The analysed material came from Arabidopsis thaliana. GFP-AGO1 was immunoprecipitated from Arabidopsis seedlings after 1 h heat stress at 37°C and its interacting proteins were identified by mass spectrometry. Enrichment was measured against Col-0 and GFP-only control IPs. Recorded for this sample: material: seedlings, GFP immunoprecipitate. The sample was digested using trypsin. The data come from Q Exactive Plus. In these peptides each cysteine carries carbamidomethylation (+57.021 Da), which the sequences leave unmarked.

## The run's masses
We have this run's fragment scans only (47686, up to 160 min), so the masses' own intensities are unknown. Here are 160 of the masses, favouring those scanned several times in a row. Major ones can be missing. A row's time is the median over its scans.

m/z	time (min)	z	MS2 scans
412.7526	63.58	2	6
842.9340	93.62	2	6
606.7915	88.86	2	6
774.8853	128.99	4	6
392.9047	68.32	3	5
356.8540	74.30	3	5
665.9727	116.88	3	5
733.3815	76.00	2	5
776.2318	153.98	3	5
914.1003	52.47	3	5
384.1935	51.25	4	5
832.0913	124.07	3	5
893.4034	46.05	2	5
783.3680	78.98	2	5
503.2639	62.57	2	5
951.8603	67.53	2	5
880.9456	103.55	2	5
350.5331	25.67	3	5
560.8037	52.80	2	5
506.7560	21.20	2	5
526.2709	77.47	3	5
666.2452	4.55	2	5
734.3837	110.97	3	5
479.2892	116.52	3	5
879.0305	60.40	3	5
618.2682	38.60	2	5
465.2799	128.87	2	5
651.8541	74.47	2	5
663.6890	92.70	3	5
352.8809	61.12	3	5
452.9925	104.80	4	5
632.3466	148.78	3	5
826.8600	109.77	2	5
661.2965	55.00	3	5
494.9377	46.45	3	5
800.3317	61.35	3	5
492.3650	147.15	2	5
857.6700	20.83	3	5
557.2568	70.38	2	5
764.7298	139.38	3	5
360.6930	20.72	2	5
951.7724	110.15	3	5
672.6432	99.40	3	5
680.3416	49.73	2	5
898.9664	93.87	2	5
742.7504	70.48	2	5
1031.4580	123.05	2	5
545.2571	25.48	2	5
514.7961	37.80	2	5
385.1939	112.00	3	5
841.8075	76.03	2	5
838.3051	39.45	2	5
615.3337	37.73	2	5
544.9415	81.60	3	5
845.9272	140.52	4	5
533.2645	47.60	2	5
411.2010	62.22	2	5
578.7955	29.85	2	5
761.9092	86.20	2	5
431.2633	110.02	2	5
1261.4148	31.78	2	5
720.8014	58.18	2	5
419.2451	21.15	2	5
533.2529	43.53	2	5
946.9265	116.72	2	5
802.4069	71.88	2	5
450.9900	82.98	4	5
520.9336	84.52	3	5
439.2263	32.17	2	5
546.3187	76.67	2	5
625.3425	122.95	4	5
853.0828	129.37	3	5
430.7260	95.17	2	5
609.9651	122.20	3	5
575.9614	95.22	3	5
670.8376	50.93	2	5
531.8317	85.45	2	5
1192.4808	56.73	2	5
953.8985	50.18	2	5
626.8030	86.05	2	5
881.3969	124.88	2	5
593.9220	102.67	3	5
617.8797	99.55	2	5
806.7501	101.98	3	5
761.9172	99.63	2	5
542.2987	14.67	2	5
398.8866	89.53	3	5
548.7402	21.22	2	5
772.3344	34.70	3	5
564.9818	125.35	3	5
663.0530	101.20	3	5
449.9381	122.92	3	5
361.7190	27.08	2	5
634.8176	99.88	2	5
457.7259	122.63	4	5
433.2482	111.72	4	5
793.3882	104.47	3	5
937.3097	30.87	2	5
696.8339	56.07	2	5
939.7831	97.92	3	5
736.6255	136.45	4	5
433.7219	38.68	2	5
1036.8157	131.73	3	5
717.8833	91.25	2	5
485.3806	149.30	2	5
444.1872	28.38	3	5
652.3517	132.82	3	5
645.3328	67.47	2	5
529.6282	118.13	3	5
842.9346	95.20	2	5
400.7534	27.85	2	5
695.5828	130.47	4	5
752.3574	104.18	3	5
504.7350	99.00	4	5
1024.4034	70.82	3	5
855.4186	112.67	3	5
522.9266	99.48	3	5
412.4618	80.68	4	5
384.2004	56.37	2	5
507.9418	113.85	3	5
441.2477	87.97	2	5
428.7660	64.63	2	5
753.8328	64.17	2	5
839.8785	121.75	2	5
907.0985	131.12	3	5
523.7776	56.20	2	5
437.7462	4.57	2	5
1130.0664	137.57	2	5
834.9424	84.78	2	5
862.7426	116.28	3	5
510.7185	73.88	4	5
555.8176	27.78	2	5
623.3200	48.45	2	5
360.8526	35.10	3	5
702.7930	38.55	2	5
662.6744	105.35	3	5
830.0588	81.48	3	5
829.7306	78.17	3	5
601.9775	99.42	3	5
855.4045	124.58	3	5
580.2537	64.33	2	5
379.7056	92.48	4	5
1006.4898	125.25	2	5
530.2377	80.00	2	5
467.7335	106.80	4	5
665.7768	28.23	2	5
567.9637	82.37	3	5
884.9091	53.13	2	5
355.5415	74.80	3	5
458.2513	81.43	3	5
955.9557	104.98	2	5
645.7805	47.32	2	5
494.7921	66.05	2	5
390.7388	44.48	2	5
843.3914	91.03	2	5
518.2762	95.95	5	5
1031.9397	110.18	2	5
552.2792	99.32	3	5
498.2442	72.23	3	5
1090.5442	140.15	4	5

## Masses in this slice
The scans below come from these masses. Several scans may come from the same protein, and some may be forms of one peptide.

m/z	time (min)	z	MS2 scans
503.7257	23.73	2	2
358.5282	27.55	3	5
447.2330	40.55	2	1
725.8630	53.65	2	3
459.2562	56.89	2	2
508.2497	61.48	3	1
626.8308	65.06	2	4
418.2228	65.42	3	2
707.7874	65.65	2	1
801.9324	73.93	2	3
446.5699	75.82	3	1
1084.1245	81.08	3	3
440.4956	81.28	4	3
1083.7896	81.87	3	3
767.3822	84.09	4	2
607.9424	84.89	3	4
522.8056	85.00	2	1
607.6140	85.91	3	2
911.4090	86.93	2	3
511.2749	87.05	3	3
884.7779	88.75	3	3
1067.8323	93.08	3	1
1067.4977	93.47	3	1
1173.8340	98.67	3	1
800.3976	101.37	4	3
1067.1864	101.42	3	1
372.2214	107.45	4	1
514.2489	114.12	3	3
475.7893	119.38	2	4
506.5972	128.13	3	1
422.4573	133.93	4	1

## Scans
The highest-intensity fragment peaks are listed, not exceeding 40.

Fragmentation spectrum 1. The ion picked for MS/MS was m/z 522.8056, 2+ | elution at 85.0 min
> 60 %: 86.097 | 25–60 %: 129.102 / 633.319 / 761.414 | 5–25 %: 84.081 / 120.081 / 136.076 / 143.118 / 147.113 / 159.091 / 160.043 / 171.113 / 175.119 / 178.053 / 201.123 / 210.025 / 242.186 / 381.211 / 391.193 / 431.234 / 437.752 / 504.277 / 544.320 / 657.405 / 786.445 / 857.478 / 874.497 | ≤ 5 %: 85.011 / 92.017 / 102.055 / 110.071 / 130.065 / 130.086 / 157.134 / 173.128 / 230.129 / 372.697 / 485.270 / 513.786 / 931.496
Labelled peaks:
84.081: imm K-NH3
86.097: imm L/I
102.055: imm E
143.118: a2
171.113: b2
173.128: IS-CO internal
175.119: y1
201.123: IS internal
242.186: IK internal
372.697: y6-NH3²⁺
381.211: y6²⁺
391.193: y3
437.752: y7²⁺
504.277: y4
633.319: y5
761.414: y6
857.478: y7-NH3
874.497: y7
Putative peptide: GLIKEISER
Probability correct: 0.99
Source protein: NAB domain-containing protein (At1g64330, A0A5S9WRX0)

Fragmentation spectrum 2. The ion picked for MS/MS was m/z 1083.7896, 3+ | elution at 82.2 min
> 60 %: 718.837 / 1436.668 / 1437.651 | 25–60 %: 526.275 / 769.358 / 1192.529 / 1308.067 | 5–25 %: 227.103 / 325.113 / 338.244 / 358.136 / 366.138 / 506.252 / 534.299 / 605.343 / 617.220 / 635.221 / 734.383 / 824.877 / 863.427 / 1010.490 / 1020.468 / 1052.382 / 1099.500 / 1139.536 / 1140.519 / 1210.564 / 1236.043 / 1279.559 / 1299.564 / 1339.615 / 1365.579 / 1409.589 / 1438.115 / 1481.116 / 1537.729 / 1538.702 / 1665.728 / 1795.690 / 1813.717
Labelled peaks:
227.103: PE internal
358.136: b5-H2O
534.299: y5
605.343: y6
617.220: b8-H2O
635.221: b8
718.837: y13²⁺
734.383: y7
769.358: y14²⁺
824.877: y15-NH3²⁺
863.427: y8
1010.490: y9
1020.468: y19²⁺
1052.382: b13
1099.500: y21²⁺
1139.536: y10
1192.529: y23²⁺
1210.564: y11
1236.043: y24²⁺
1279.559: y25²⁺
1299.564: y26-NH3²⁺
1308.067: y26²⁺
1339.615: y12
1365.579: y27²⁺
1436.668: y13
1481.116: y30²⁺
1537.729: y14
1795.690: b21-H2O
1813.717: b21
Putative peptide: GSGSSGSDGSSGEGTSGTEQTPEAEFEEASGSRK
Probability correct: 0.99
Source protein: Heat shock 70 kDa protein 9, mitochondrial (HSP70-9, Q8GUM2)

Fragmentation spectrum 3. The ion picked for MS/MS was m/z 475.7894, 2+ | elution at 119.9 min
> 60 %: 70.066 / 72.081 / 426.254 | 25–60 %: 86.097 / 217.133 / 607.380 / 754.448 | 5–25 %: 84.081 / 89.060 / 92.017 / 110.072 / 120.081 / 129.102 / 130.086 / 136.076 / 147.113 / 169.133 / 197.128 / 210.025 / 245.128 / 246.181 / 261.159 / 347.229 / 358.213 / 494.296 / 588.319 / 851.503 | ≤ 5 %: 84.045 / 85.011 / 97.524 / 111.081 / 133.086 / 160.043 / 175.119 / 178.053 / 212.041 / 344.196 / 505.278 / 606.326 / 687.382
Labelled peaks:
70.066: imm P
72.081: imm V
84.081: imm K-NH3
86.097: imm L/I
120.081: imm F
129.102: y1-H2O
130.086: y1-NH3
147.113: y1
169.133: a2
197.128: b2
217.133: PF-CO internal
245.128: PF internal
246.181: y2
261.159: FL internal
344.196: b3
347.229: y3
358.213: PFL internal
426.254: y7²⁺
494.296: y4
505.278: PFLF internal
606.326: PFLFT internal
607.380: y5
687.382: b6-H2O
754.448: y6
851.503: y7
Putative peptide: VPFLFTVK
Probability correct: 0.99
Source protein: Oxygen-evolving enhancer protein 1-1, chloroplastic (PSBO1, P23321) (or a close relative)

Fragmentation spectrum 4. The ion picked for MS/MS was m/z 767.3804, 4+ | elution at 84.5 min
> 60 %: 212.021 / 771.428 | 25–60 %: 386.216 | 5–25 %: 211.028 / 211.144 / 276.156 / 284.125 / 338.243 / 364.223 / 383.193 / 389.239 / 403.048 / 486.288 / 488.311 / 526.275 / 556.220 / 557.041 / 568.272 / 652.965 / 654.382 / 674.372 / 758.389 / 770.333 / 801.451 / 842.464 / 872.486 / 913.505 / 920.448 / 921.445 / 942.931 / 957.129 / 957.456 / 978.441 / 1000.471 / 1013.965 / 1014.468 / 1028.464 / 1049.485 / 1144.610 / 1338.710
Labelled peaks:
276.156: y2
284.125: PAD internal
383.193: PADV internal
386.216: y7²⁺
389.239: y3
488.311: y4
568.272: PINQD internal
674.372: y6
771.428: y7
842.464: y8
913.505: y9
Putative peptide: VVPINQDSDTKPKEETEGDAAAPADVIEK
Probability correct: 0.90
Source protein: Neurofilament protein-like protein (At3g05900, F4J9K9)

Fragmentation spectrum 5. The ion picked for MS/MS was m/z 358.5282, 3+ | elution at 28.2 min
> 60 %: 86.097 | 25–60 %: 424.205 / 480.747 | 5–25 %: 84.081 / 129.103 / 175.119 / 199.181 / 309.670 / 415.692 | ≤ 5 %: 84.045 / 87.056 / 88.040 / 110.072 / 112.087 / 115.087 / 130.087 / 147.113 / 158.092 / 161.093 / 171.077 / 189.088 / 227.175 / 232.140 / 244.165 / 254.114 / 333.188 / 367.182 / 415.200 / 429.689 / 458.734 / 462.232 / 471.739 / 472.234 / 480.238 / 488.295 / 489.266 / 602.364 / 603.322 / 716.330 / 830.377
Labelled peaks:
84.045: imm E-H2O
86.097: imm L/I
87.056: imm N
88.040: imm D
112.087: imm R-NH3
158.092: y1-NH3
175.119: y1
199.181: a2
227.175: b2
232.140: y2
309.670: y5²⁺
333.188: y3
367.182: y6²⁺
415.200: y7-H2O²⁺
415.692: y7-NH3²⁺
424.205: y7²⁺
462.232: y4
471.739: y8-H2O²⁺
472.234: y8-NH3²⁺
480.747: y8²⁺
716.330: y6-NH3
830.377: y7-NH3
Putative peptide: IINDRETGR
Probability correct: 0.99
Source protein: Glycine-rich RNA-binding protein 7 (RBG7, Q03250)

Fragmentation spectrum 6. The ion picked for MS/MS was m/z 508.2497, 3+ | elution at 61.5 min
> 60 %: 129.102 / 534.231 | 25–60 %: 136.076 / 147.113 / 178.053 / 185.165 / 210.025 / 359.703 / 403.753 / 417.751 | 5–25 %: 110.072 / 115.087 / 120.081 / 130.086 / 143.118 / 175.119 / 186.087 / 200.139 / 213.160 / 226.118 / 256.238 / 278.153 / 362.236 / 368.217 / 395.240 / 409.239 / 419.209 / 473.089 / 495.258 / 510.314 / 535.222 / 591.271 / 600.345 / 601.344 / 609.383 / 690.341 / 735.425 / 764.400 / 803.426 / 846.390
Labelled peaks:
120.081: imm F
129.102: y1-H2O
130.086: y1-NH3
147.113: y1
278.153: y2
419.209: b3
495.258: y8²⁺
534.231: b4
764.400: y6
Putative peptide: RFDDPQTQKEMK
Probability correct: 0.90
Source protein: Heat shock 70 kDa protein 9, mitochondrial (HSP70-9, Q8GUM2)

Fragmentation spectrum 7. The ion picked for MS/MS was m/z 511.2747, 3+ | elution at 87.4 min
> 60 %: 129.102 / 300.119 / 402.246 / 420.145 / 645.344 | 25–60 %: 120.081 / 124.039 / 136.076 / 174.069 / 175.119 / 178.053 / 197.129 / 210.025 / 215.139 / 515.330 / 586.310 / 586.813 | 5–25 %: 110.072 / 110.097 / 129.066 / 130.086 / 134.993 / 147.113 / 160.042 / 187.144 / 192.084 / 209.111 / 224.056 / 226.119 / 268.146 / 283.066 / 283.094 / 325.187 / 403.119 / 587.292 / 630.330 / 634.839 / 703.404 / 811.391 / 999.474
Labelled peaks:
175.119: y1
215.139: a2
402.246: y3
515.330: y4
645.344: y11²⁺
703.404: y6
811.391: b7-H2O
999.474: b9-H2O
Putative peptide: EISERVDSTILNR
Probability correct: 0.90
Source protein: NAB domain-containing protein (At1g64330, A0A5S9WRX0)

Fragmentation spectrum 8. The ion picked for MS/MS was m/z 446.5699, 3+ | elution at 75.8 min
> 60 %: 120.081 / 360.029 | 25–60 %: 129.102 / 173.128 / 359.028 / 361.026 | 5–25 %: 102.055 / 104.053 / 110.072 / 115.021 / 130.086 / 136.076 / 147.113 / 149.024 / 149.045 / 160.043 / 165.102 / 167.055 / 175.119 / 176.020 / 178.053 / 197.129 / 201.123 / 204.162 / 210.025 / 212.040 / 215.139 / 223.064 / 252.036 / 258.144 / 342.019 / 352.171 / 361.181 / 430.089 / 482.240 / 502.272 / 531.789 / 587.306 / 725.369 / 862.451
Labelled peaks:
102.055: imm E
120.081: imm F
129.102: y1-H2O
130.086: y1-NH3
147.113: y1
258.144: y2-H2O
531.789: y9²⁺
587.306: y10-NH3²⁺
862.451: y7
Putative peptide: FQSLSEKLEEK
Probability correct: 0.90
Source protein: NAB domain-containing protein (At1g64330, A0A5S9WRX0)

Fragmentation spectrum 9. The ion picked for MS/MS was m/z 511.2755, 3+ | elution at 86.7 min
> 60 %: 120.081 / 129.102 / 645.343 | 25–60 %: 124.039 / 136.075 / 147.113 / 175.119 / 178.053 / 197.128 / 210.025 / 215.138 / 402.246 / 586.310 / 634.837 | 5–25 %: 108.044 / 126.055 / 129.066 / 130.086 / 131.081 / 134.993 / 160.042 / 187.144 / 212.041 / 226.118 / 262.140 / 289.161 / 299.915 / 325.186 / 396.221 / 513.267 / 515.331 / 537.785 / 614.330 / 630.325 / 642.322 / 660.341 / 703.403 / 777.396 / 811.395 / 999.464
The same precursor as scan 7. The peaks in common include scan 7's y1, y3, y4, y6 and y11²⁺.
Labelled peaks:
175.119: y1
215.138: a2
289.161: y2
402.246: y3
515.331: y4
645.343: y11²⁺
703.403: y6
811.395: b7-H2O
999.464: b9-H2O
Putative peptide: EISERVDSTILNR
Probability correct: 0.99
Source protein: NAB domain-containing protein (At1g64330, A0A5S9WRX0)

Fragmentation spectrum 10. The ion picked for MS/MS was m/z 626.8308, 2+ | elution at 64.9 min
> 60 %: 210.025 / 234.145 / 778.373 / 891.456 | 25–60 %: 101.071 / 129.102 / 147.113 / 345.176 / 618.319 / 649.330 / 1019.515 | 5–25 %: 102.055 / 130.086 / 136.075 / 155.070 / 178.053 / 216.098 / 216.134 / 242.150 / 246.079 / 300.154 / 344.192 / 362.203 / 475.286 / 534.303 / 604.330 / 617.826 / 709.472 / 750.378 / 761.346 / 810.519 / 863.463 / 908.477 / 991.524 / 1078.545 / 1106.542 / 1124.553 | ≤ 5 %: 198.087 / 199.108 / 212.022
Labelled peaks:
101.071: imm Q
102.055: imm E
129.102: y1-H2O
130.086: y1-NH3
136.075: imm Y
147.113: y1
198.087: QS-H2O internal
216.098: QS internal
216.134: y2-H2O
234.145: y2
242.150: IQ internal
344.192: y3-H2O
345.176: y3-NH3
362.203: y3
475.286: y4
534.303: b4
604.330: y5
617.826: parent-H2O²⁺
618.319: parent-NH3²⁺
649.330: b5
750.378: a6
761.346: b6-NH3
778.373: b6
863.463: a7
891.456: b7
991.524: a8
1019.515: b8
1078.545: y9-H2O
1106.542: b9
Putative peptide: RLTYDEIQSK
Probability correct: 0.99
Source protein: Oxygen-evolving enhancer protein 1-1, chloroplastic (PSBO1, P23321) (or a close relative)

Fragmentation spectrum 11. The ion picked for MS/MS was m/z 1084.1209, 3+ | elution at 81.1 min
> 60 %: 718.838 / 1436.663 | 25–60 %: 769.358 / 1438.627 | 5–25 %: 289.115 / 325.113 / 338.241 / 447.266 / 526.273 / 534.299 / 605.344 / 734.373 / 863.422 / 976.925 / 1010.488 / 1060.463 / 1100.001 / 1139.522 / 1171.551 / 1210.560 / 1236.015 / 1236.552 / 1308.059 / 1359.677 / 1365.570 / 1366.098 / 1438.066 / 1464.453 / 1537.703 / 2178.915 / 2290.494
Labelled peaks:
289.115: b4
447.266: y4
534.299: y5
605.344: y6
718.838: y13²⁺
734.373: y7
769.358: y14²⁺
863.422: y8
1010.488: y9
1139.522: y10
1210.560: y11
1308.059: y26²⁺
1365.570: y27²⁺
1436.663: y13
1537.703: y14
Putative peptide: GSGSSGSDGSSGEGTSGTEQTPEAEFEEASGSRK via the M+1 peak
Probability correct: 0.80
Next best: GSGSSGSDGSSGEGTSGTEQ[+0.9840]TPEAEFEEASGSRK - 0.05
Deamidation and a 13C precursor both add about 1 Da.
Source protein: Heat shock 70 kDa protein 9, mitochondrial (HSP70-9, Q8GUM2)

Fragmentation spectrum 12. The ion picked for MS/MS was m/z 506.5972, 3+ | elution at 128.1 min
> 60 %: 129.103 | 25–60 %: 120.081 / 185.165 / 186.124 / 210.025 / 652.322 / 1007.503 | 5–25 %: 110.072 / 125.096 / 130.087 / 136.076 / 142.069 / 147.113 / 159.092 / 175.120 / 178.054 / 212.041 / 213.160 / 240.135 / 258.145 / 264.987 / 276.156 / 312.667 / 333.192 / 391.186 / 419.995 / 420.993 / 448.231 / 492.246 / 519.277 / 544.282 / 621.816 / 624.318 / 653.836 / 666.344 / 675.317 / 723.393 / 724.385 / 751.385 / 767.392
Labelled peaks:
120.081: imm F
129.103: y1-H2O
130.087: y1-NH3
147.113: y1
258.145: y2-H2O
276.156: y2
391.186: y3
448.231: b4
492.246: TFKD internal
519.277: y4
621.816: b11²⁺
652.322: b6
666.344: y5
723.393: a7
751.385: b7
767.392: y6
Putative peptide: SRGFGFVTFKDEK
Probability correct: 0.99
Source protein: Glycine-rich RNA-binding protein 7 (RBG7, Q03250) (or a close relative)

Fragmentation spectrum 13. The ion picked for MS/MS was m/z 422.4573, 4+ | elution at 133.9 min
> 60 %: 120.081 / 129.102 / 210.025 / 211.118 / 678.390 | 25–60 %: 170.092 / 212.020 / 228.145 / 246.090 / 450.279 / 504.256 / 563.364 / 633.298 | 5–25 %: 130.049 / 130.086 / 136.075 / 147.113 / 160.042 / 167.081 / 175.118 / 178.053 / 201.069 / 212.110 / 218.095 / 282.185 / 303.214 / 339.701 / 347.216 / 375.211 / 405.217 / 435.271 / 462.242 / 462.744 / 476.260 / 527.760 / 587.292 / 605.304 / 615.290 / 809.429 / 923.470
Labelled peaks:
120.081: imm F
129.102: y1-H2O
130.086: y1-NH3
147.113: y1
211.118: b2-NH3
218.095: MN-CO internal
228.145: b2
246.090: MN internal
282.185: y4²⁺
303.214: y2
339.701: y5²⁺
347.216: a3
375.211: b3
405.217: y6²⁺
450.279: y3
462.242: y7²⁺
462.744: y7²⁺ isotope
476.260: a4
504.256: b4
527.760: y8²⁺
563.364: y4
605.304: a5
615.290: b5-H2O
633.298: b5
678.390: y5
809.429: y6
923.470: y7
Putative peptide: ARFEEMNMDLFRK
Probability correct: 0.99
Source protein: Heat shock 70 kDa protein 2 (HSP70-2, P22954) (or a close relative)

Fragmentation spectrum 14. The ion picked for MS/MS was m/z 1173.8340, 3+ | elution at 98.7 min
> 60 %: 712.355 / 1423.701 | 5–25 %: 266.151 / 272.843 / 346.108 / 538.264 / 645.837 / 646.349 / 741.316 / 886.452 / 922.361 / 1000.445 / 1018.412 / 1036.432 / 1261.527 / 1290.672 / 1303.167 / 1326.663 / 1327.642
Labelled peaks:
266.151: APP internal
712.355: y15²⁺
886.452: y8
922.361: b10
1018.412: b12-H2O
1036.432: b12
1261.527: b15
1326.663: y14
1423.701: y15
Putative peptide: MYQGGAGGEAGGPGASGMDEDEAPPASGGAGPKIEEVD via the M+1 peak
Probability correct: 0.60
Source protein: Heat shock 70 kDa protein 2 (HSP70-2, P22954), if the peptide is right

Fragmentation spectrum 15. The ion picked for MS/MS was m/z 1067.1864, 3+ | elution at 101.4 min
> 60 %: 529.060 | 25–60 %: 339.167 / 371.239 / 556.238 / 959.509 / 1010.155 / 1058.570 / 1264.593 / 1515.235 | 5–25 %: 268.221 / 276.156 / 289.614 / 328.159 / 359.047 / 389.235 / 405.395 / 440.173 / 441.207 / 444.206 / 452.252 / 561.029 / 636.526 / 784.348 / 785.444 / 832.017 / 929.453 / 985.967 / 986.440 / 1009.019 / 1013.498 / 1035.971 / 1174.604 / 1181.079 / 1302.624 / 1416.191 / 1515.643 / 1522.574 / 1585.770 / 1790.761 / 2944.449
Labelled peaks:
276.156: y2
389.235: y3
785.444: y7
959.509: y9
1058.570: y10
1264.593: b12-H2O
1302.624: y12
1416.191: y25²⁺
1515.235: y27²⁺
Putative peptide: AVPTN[+0.9840]QDLDTEPKKETEEDVSSPADIIEK
Probability correct: 0.55
Next best: AVPTNQDLDTEPKKETEEDVSSPADIIEK via the M+1 peak - 0.20; AVPTNQ[+0.9840]DLDTEPKKETEEDVSSPADIIEK - 0.15
Deamidation and a 13C precursor both add about 1 Da.
Source protein: Neurofilament protein-like protein (At3g05900, F4J9K9)

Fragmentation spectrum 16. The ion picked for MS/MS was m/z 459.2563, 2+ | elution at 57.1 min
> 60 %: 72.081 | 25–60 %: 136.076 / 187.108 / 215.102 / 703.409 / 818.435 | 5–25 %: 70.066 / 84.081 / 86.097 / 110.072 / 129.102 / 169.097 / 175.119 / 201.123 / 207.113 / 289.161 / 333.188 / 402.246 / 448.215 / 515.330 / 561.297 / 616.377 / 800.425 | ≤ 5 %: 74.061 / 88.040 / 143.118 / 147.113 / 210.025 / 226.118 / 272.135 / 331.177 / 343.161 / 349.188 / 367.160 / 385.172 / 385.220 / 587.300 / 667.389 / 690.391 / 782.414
Against scan 7, the neutral mass is about 614.30 Da lighter. Recurring here: that scan's y1, y3, y4 and y6.
Labelled peaks:
72.081: imm V
74.061: imm T
86.097: imm L/I
88.040: imm D
175.119: y1
187.108: a2
215.102: b2
272.135: y2-NH3
289.161: y2
385.172: b4-H2O
385.220: y3-NH3
402.246: y3
515.330: y4
616.377: y5
703.409: y6
800.425: y7-H2O
818.435: y7
Putative peptide: VDSTILNR
Probability correct: 0.99
Source protein: NAB domain-containing protein (At1g64330, A0A5S9WRX0)

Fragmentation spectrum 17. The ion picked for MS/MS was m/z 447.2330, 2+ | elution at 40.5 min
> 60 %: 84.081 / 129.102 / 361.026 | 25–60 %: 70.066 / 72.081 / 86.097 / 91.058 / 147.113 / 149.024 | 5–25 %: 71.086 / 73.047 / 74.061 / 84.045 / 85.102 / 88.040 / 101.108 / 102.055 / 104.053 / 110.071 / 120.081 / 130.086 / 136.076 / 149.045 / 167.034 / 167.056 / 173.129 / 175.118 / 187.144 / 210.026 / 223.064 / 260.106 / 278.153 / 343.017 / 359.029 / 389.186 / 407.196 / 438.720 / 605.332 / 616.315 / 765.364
Labelled peaks:
72.081: imm V
84.045: imm E-H2O
84.081: imm K-NH3
101.108: a1
102.055: imm E
104.053: imm M
129.102: y1-H2O
130.086: y1-NH3
147.113: y1
278.153: y2
389.186: y3-H2O
407.196: y3
438.720: parent-NH3²⁺
605.332: y5
616.315: b5
765.364: y6
Putative peptide: KCVVEMK
Probability correct: 0.99
Source protein: NAB domain-containing protein (At1g64330, A0A5S9WRX0)

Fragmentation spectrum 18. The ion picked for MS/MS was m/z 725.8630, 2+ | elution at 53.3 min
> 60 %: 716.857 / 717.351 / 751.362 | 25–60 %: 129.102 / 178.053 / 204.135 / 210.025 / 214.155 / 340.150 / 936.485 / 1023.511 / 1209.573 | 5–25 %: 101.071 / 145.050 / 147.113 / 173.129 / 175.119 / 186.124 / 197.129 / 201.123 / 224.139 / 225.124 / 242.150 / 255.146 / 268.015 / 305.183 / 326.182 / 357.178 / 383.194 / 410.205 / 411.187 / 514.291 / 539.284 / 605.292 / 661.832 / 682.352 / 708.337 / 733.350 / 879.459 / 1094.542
Labelled peaks:
101.071: a1
129.102: y1-H2O
147.113: y1
186.124: y2-H2O
204.135: y2
214.155: a2
224.139: b2-H2O
225.124: b2-NH3
242.150: b2
305.183: y3
340.150: b3-NH3
357.178: b3
410.205: b4-H2O
411.187: b4-NH3
539.284: y5
605.292: y12²⁺
661.832: y13²⁺
682.352: b7-H2O
716.857: parent-H2O²⁺
717.351: parent-NH3²⁺
733.350: y7-H2O
751.362: y7
879.459: y8
936.485: y9
1023.511: y10
1094.542: y11
1209.573: y12
Putative peptide: QLDASGKPDSFTGK
Probability correct: 0.99
Source protein: Oxygen-evolving enhancer protein 1-1, chloroplastic (PSBO1, P23321)

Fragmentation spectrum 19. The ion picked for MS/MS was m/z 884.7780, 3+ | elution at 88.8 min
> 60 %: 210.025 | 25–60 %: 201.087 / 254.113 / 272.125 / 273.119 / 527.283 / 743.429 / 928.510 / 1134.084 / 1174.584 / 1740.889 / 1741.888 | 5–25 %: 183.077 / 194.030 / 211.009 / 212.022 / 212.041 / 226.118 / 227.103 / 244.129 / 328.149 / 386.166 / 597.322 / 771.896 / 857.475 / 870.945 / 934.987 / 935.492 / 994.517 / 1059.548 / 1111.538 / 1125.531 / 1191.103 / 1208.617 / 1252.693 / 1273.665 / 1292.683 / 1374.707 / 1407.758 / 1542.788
Labelled peaks:
183.077: b2-H2O
201.087: b2
227.103: PE internal
244.129: a3
254.113: b3-H2O
272.125: b3
273.119: SAN internal
328.149: PET internal
386.166: b4
527.283: PETAK internal
597.322: PEELK internal
743.429: y6
771.896: y14²⁺
857.475: y7
870.945: y16²⁺
928.510: y8
934.987: y17²⁺
935.492: y17²⁺ isotope
1059.548: y9
1134.084: y21²⁺
1174.584: y10
1191.103: y22²⁺
1374.707: y12
1542.788: y14
1740.889: y16
1741.888: y16 isotope
Putative peptide: [+42.0106]-ASANPETAKPTPATVDMANPEELKK
Probability correct: 0.99
Source protein: Probable calcium-binding protein CML27 (CML27, Q9LE22)

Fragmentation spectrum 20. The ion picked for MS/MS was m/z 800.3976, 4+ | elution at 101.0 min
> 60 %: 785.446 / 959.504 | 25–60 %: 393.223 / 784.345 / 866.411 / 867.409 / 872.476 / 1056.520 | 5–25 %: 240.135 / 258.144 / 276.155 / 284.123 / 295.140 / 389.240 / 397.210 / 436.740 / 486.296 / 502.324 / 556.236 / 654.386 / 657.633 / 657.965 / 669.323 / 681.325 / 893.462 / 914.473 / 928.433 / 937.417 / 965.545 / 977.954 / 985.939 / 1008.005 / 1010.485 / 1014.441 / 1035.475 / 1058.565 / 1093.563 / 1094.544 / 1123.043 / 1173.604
Labelled peaks:
258.144: y2-H2O
276.155: y2
284.123: PAD internal
389.240: y3
393.223: y7²⁺
397.210: PADI internal
436.740: y8²⁺
502.324: y4
556.236: PTNQD internal
669.323: PTNQDL internal
785.446: y7
872.476: y8
937.417: b9-NH3
959.504: y9
1008.005: y18²⁺
1058.565: y10
1123.043: y20²⁺
1173.604: y11
Putative peptide: AVPTNQDLDTEPKKETEEDVSSPADIIEK
Probability correct: 0.90
Source protein: Neurofilament protein-like protein (At3g05900, F4J9K9)

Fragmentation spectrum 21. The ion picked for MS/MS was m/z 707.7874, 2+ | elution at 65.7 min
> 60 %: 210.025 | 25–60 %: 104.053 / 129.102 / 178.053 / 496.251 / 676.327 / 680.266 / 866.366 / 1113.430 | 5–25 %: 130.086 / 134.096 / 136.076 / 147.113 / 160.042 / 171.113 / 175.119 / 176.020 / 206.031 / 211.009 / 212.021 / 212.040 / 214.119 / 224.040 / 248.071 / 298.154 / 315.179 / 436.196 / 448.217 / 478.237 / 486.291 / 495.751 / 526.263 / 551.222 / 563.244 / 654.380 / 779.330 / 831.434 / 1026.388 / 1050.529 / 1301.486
Labelled peaks:
104.053: imm M
171.113: b2
175.119: y1
436.196: y3
551.222: y4
680.266: y5
779.330: y6
866.366: y7
1026.388: y8
1113.430: y9
1301.486: y11
Putative peptide: LGMSCSVEDCTR
Probability correct: 0.90
Source protein: Probable calcium-binding protein CML27 (CML27, Q9LE22)

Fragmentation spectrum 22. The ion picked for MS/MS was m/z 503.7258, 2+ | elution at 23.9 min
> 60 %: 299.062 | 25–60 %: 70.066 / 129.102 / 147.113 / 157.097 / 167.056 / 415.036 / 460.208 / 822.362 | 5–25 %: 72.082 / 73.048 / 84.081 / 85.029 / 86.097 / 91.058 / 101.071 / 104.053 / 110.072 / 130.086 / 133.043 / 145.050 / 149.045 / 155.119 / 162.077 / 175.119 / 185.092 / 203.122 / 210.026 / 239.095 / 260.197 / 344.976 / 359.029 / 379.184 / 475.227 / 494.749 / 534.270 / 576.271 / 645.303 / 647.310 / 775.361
Labelled peaks:
70.066: imm P
84.081: imm K-NH3
86.097: imm L/I
101.071: imm Q
129.102: y1-H2O
130.086: y1-NH3
133.043: imm C(cam)
147.113: y1
157.097: a2
185.092: b2
260.197: y2
460.208: y7²⁺
534.270: y4
645.303: y5-NH3
822.362: y6
Putative peptide: SPCQNCLK
Probability correct: 0.99
Source protein: Heat shock 70 kDa protein 9, mitochondrial (HSP70-9, Q8GUM2)

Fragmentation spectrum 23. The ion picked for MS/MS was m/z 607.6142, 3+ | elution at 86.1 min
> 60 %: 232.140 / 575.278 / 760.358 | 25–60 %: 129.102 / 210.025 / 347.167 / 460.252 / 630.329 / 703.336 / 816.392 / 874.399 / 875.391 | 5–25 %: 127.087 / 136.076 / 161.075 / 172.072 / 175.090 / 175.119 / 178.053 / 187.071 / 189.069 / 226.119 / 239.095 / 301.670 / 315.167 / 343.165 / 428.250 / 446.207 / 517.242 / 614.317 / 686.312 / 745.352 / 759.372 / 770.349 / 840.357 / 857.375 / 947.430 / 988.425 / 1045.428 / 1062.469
Labelled peaks:
161.075: GM-CO internal
172.072: NG internal
175.090: a2
175.119: y1
187.071: DA internal
189.069: GM internal
232.140: y2
315.167: KDA internal
343.165: y6-H2O²⁺
347.167: y3
428.250: KDAI internal
446.207: b4
460.252: y4
517.242: b5
575.278: y5
630.329: b6
686.312: y6-NH3
703.336: y6
759.372: b7
760.358: y7
816.392: b8
857.375: y8-NH3
874.399: y8
875.391: y16²⁺
947.430: b9
1045.428: y10-NH3
1062.469: y10
Putative peptide: AMKDAIEGMNGQDLDGR
Probability correct: 0.99
Source protein: Glycine-rich RNA-binding protein 7 (RBG7, Q03250)

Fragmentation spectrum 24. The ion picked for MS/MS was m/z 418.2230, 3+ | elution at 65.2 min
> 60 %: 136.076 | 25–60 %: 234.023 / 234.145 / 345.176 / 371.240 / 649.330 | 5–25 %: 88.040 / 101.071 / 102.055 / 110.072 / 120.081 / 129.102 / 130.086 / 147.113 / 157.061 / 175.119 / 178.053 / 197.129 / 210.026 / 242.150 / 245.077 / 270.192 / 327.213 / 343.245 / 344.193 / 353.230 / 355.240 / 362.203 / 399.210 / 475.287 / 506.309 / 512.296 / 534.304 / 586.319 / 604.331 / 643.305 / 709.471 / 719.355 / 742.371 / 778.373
Same neutral mass as scan 10, in a different charge state and at about the same time. Shared peaks include that scan's b4, b5, b6, y1, y2, y3, y4 and y5.
Labelled peaks:
88.040: imm D
101.071: imm Q
102.055: imm E
129.102: y1-H2O
130.086: y1-NH3
136.076: imm Y
147.113: y1
234.145: y2
242.150: IQ internal
245.077: DE internal
270.192: b2
343.245: a3
344.193: y3-H2O
345.176: y3-NH3
353.230: b3-H2O
362.203: y3
371.240: b3
475.287: y4
506.309: a4
534.304: b4
586.319: y5-H2O
604.331: y5
649.330: b5
719.355: y6
778.373: b6
Putative peptide: RLTYDEIQSK
Probability correct: 0.99
Source protein: Oxygen-evolving enhancer protein 1-1, chloroplastic (PSBO1, P23321) (or a close relative)

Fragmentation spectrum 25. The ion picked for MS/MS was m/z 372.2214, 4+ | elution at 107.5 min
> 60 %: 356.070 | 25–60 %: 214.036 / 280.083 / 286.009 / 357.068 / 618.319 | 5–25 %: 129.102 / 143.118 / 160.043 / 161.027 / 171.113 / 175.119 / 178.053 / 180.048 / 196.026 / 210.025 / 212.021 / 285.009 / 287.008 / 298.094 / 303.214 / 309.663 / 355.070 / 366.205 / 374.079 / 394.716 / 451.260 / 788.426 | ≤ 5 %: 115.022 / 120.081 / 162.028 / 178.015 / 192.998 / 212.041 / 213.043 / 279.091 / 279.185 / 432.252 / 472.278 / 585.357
Labelled peaks:
175.119: y1
303.214: y2
309.663: y5²⁺
366.205: y6²⁺
394.716: y7²⁺
432.252: y3
451.260: y8²⁺
472.278: b4
585.357: b5
618.319: y5
788.426: y7
Putative peptide: LKETLLGLGEEKR
Probability correct: 0.99
Source protein: NAB domain-containing protein (At1g64330, A0A5S9WRX0)

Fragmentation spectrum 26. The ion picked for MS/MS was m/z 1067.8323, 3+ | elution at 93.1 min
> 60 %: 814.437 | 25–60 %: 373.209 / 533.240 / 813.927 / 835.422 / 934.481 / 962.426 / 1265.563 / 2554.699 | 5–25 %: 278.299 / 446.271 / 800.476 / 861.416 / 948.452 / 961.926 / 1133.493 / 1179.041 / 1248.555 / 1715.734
Labelled peaks:
373.209: y3
533.240: y4
835.422: b7
861.416: y8
934.481: b8
948.452: y9
961.926: y18²⁺
962.426: y18²⁺ isotope
1133.493: y21²⁺
1248.555: y12-NH3
1265.563: y12
Putative peptide: AITEEKYVVDEPSKDETTSESGSALCPEK via the M+2 peak
Probability correct: 0.90
Source protein: Neurofilament protein-like protein (At3g05900, F4J9K9)

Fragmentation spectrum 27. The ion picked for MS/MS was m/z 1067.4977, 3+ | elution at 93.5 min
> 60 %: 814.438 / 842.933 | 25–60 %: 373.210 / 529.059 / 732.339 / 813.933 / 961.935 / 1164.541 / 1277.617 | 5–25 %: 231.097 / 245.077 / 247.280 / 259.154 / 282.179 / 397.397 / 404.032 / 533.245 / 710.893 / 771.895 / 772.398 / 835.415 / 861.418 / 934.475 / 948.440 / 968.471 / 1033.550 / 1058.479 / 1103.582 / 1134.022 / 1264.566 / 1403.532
Labelled peaks:
373.210: y3
533.245: y4
835.415: b7
861.418: y8
934.475: b8
948.440: y9
961.935: y18²⁺
1033.550: b9
1264.566: y23²⁺
1277.617: b11
Putative peptide: AITEEKYVVDEPSKDETTSESGSALCPEK via the M+1 peak
Probability correct: 0.90
Source protein: Neurofilament protein-like protein (At3g05900, F4J9K9)

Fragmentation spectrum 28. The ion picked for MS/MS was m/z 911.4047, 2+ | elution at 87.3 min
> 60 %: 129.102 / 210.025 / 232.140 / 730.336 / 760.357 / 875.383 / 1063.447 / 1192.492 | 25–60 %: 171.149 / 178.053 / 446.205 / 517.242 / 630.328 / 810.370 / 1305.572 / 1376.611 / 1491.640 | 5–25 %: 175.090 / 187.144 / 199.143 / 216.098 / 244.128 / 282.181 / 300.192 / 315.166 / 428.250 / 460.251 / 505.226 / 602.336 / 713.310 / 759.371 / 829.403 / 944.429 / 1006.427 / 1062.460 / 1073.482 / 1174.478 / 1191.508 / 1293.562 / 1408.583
Against scan 23, this peptide measures about 0.97 Da heavier. Shared peaks include that scan's b4, b5, b6, b7, y2, y4 and y7. Moved by the same mass: scan 23's y8 to 875.383, y10 to 1063.447.
Labelled peaks:
175.090: a2
232.140: y2
244.128: KD internal
315.166: KDA internal
428.250: KDAI internal
446.205: b4
460.251: y4
517.242: b5
602.336: a6
630.328: b6
759.371: b7
760.357: y7
810.370: y15²⁺
875.383: y8
1006.427: y9
1062.460: b10
1063.447: y10
1174.478: y11-H2O
1192.492: y11
1305.572: y12
1376.611: y13
1491.640: y14
Putative peptide: AMKDAIEGMN[+0.9840]GQDLDGR
Probability correct: 0.99
Source protein: Glycine-rich RNA-binding protein 7 (RBG7, Q03250)

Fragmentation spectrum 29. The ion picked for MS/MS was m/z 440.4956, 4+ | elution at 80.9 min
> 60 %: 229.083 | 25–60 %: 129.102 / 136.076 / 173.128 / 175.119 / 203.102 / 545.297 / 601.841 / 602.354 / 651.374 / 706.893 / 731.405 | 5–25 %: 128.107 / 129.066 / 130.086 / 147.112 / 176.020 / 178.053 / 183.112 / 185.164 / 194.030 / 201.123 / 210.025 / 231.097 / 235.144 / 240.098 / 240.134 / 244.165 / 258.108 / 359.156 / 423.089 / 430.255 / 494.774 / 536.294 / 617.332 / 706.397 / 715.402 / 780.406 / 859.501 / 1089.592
Labelled peaks:
173.128: a2
175.119: y1
183.112: b2-H2O
201.123: b2
203.102: TE-CO internal
231.097: TE internal
240.098: EQ-H2O internal
258.108: EQ internal
359.156: TEQ internal
430.255: y7²⁺
494.774: y8²⁺
536.294: y9-H2O²⁺
545.297: y9²⁺
601.841: y10²⁺
651.374: y11²⁺
706.397: y12-H2O²⁺
706.893: y12-NH3²⁺
715.402: y12²⁺
731.405: y6
859.501: y7
1089.592: y9
Putative peptide: VTEQVLTEKEGELKR
Probability correct: 0.99
Source protein: NAB domain-containing protein (At1g64330, A0A5S9WRX0)

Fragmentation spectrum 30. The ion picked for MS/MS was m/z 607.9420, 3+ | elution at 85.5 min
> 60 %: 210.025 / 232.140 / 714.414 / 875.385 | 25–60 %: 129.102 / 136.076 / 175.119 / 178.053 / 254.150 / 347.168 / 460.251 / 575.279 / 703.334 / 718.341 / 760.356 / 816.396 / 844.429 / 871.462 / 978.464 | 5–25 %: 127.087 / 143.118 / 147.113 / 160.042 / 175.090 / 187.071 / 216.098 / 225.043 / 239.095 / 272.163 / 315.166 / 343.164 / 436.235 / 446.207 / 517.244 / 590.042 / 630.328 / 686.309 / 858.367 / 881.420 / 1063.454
The same neutral mass as scan 28, at another charge, but 2 min earlier. Recurring here: that scan's b4, b5, b6, y2, y4, y7, y8 and y10.
Labelled peaks:
175.090: a2
175.119: y1
187.071: DA internal
232.140: y2
315.166: KDA internal
343.164: y6-H2O²⁺
347.168: y3
446.207: b4
460.251: y4
517.244: b5
575.279: y5
630.328: b6
686.309: y6-NH3
703.334: y6
760.356: y7
816.396: b8
858.367: y8-NH3
875.385: y8
1063.454: y10
Putative peptide: AMKDAIEGMN[+0.9840]GQDLDGR
Probability correct: 0.99
Source protein: Glycine-rich RNA-binding protein 7 (RBG7, Q03250)

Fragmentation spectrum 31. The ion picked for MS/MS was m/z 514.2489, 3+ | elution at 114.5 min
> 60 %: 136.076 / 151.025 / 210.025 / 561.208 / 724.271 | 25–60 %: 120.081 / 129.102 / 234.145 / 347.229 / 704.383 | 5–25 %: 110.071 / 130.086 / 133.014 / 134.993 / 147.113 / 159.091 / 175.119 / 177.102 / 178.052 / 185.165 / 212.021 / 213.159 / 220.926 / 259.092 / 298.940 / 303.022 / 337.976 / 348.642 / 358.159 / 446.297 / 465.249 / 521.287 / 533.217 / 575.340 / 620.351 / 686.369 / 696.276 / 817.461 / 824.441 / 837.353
Labelled peaks:
129.102: y1-H2O
130.086: y1-NH3
136.076: imm Y
147.113: y1
185.165: VL-CO internal
213.159: VL internal
234.145: y2
259.092: EE internal
347.229: y3
358.159: EEV internal
446.297: y4
533.217: a4
561.208: b4
575.340: y5
686.369: y6-H2O
696.276: a5
704.383: y6
724.271: b5
817.461: y7
837.353: b6
Putative peptide: DRCEYLEEVLSK
Probability correct: 0.99
Source protein: NAB domain-containing protein (At1g64330, A0A5S9WRX0)

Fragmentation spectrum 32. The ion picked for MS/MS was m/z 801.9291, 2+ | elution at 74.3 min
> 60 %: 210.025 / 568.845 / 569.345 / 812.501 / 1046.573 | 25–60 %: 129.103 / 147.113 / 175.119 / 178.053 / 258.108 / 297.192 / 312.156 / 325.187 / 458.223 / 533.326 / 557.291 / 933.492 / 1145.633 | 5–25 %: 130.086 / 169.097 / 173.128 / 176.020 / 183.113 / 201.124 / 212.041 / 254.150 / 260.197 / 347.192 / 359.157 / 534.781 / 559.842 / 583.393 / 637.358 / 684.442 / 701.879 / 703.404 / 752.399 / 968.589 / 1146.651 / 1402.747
Relative to scan 29, the neutral mass is about 156.11 Da lighter. The peaks in common include that scan's b2. Moved by the same mass, divided by the ion's charge: scan 29's y7 to 703.404 (y6 here), y9 to 933.492 (y8 here), y12²⁺ to 637.358 (y11²⁺ here).
Labelled peaks:
129.103: y1-H2O
130.086: y1-NH3
147.113: y1
173.128: a2
183.113: b2-H2O
201.124: b2
260.197: y2
312.156: b3-H2O
359.157: TEQ internal
458.223: b4
557.291: b5
637.358: y11²⁺
701.879: y12²⁺
703.404: y6
752.399: y13²⁺
933.492: y8
1046.573: y9
1145.633: y10
1402.747: y12
Putative peptide: VTEQVLTEKEGELK
Probability correct: 0.99
Source protein: NAB domain-containing protein (At1g64330, A0A5S9WRX0)

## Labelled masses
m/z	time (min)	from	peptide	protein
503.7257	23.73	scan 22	SPCQNCLK	HSP70-9
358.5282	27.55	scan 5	IINDRETGR	RBG7
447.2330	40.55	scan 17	KCVVEMK	NAB domain-containing protein (A0A5S9WRX0)
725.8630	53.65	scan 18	QLDASGKPDSFTGK	PSBO1
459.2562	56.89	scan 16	VDSTILNR	NAB domain-containing protein (A0A5S9WRX0)
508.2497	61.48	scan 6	RFDDPQTQKEMK	HSP70-9
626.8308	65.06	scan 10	RLTYDEIQSK	PSBO1 (or a close relative)
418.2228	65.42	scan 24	RLTYDEIQSK	PSBO1 (or a close relative)
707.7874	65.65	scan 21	LGMSCSVEDCTR	CML27
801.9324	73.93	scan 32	VTEQVLTEKEGELK	NAB domain-containing protein (A0A5S9WRX0)
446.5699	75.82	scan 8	FQSLSEKLEEK	NAB domain-containing protein (A0A5S9WRX0)
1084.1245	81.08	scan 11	GSGSSGSDGSSGEGTSGTEQTPEAEFEEASGSRK via the M+1 peak (uncertain)	HSP70-9
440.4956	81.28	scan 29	VTEQVLTEKEGELKR	NAB domain-containing protein (A0A5S9WRX0)
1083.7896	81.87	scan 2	GSGSSGSDGSSGEGTSGTEQTPEAEFEEASGSRK	HSP70-9
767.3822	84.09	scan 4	VVPINQDSDTKPKEETEGDAAAPADVIEK	Neurofilament protein-like protein (F4J9K9)
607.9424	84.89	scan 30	AMKDAIEGMN[+0.9840]GQDLDGR	RBG7
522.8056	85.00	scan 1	GLIKEISER	NAB domain-containing protein (A0A5S9WRX0)
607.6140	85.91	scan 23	AMKDAIEGMNGQDLDGR	RBG7
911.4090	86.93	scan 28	AMKDAIEGMN[+0.9840]GQDLDGR	RBG7
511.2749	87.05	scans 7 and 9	EISERVDSTILNR	NAB domain-containing protein (A0A5S9WRX0)
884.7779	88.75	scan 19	[+42.0106]-ASANPETAKPTPATVDMANPEELKK	CML27
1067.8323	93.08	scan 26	AITEEKYVVDEPSKDETTSESGSALCPEK via the M+2 peak	Neurofilament protein-like protein (F4J9K9)
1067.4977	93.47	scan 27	AITEEKYVVDEPSKDETTSESGSALCPEK via the M+1 peak	Neurofilament protein-like protein (F4J9K9)
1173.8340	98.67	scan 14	MYQGGAGGEAGGPGASGMDEDEAPPASGGAGPKIEEVD via the M+1 peak (uncertain)	HSP70-2, if the peptide is right
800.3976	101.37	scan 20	AVPTNQDLDTEPKKETEEDVSSPADIIEK	Neurofilament protein-like protein (F4J9K9)
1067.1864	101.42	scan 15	AVPTN[+0.9840]QDLDTEPKKETEEDVSSPADIIEK (uncertain)	Neurofilament protein-like protein (F4J9K9)
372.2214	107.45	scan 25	LKETLLGLGEEKR	NAB domain-containing protein (A0A5S9WRX0)
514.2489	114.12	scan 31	DRCEYLEEVLSK	NAB domain-containing protein (A0A5S9WRX0)
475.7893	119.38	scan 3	VPFLFTVK	PSBO1 (or a close relative)
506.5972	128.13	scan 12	SRGFGFVTFKDEK	RBG7 (or a close relative)
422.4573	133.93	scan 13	ARFEEMNMDLFRK	HSP70-2 (or a close relative)

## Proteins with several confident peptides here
- Scans 1, 7, 8, 9, 16, 17, 25, 29, 31 and 32: 9 peptides of NAB domain-containing protein (At1g64330, A0A5S9WRX0). These scans cover residues 381-395, 420-447, 467-473, 504-516 and 531-542 of its 555 residues.
- Scans 2, 6, 11 and 22: 3 peptides of Heat shock 70 kDa protein 9, mitochondrial (HSP70-9, Q8GUM2). These scans cover residues 126-137, 362-369 and 649-682 of its 682 residues.
- Scans 3, 10, 18 and 24: 3 peptides of Oxygen-evolving enhancer protein 1-1, chloroplastic (PSBO1, P23321). These scans cover residues 91-100 and 209-230 of its 332 residues. 2 of the peptides could also come from a close relative.
- Scans 4, 15, 20, 26 and 27: 3 peptides of Neurofilament protein-like protein (At3g05900, F4J9K9). These scans cover residues 377-463 of its 673 residues.
- Scans 5, 12, 23, 28 and 30: 3 peptides of Glycine-rich RNA-binding protein 7 (RBG7, Q03250). These scans cover residues 39-77 of its 176 residues. 1 of the peptides could also come from a close relative.
- Scans 19 and 21: 2 peptides of Probable calcium-binding protein CML27 (CML27, Q9LE22). These scans cover residues 2-26 and 120-131 of its 170 residues.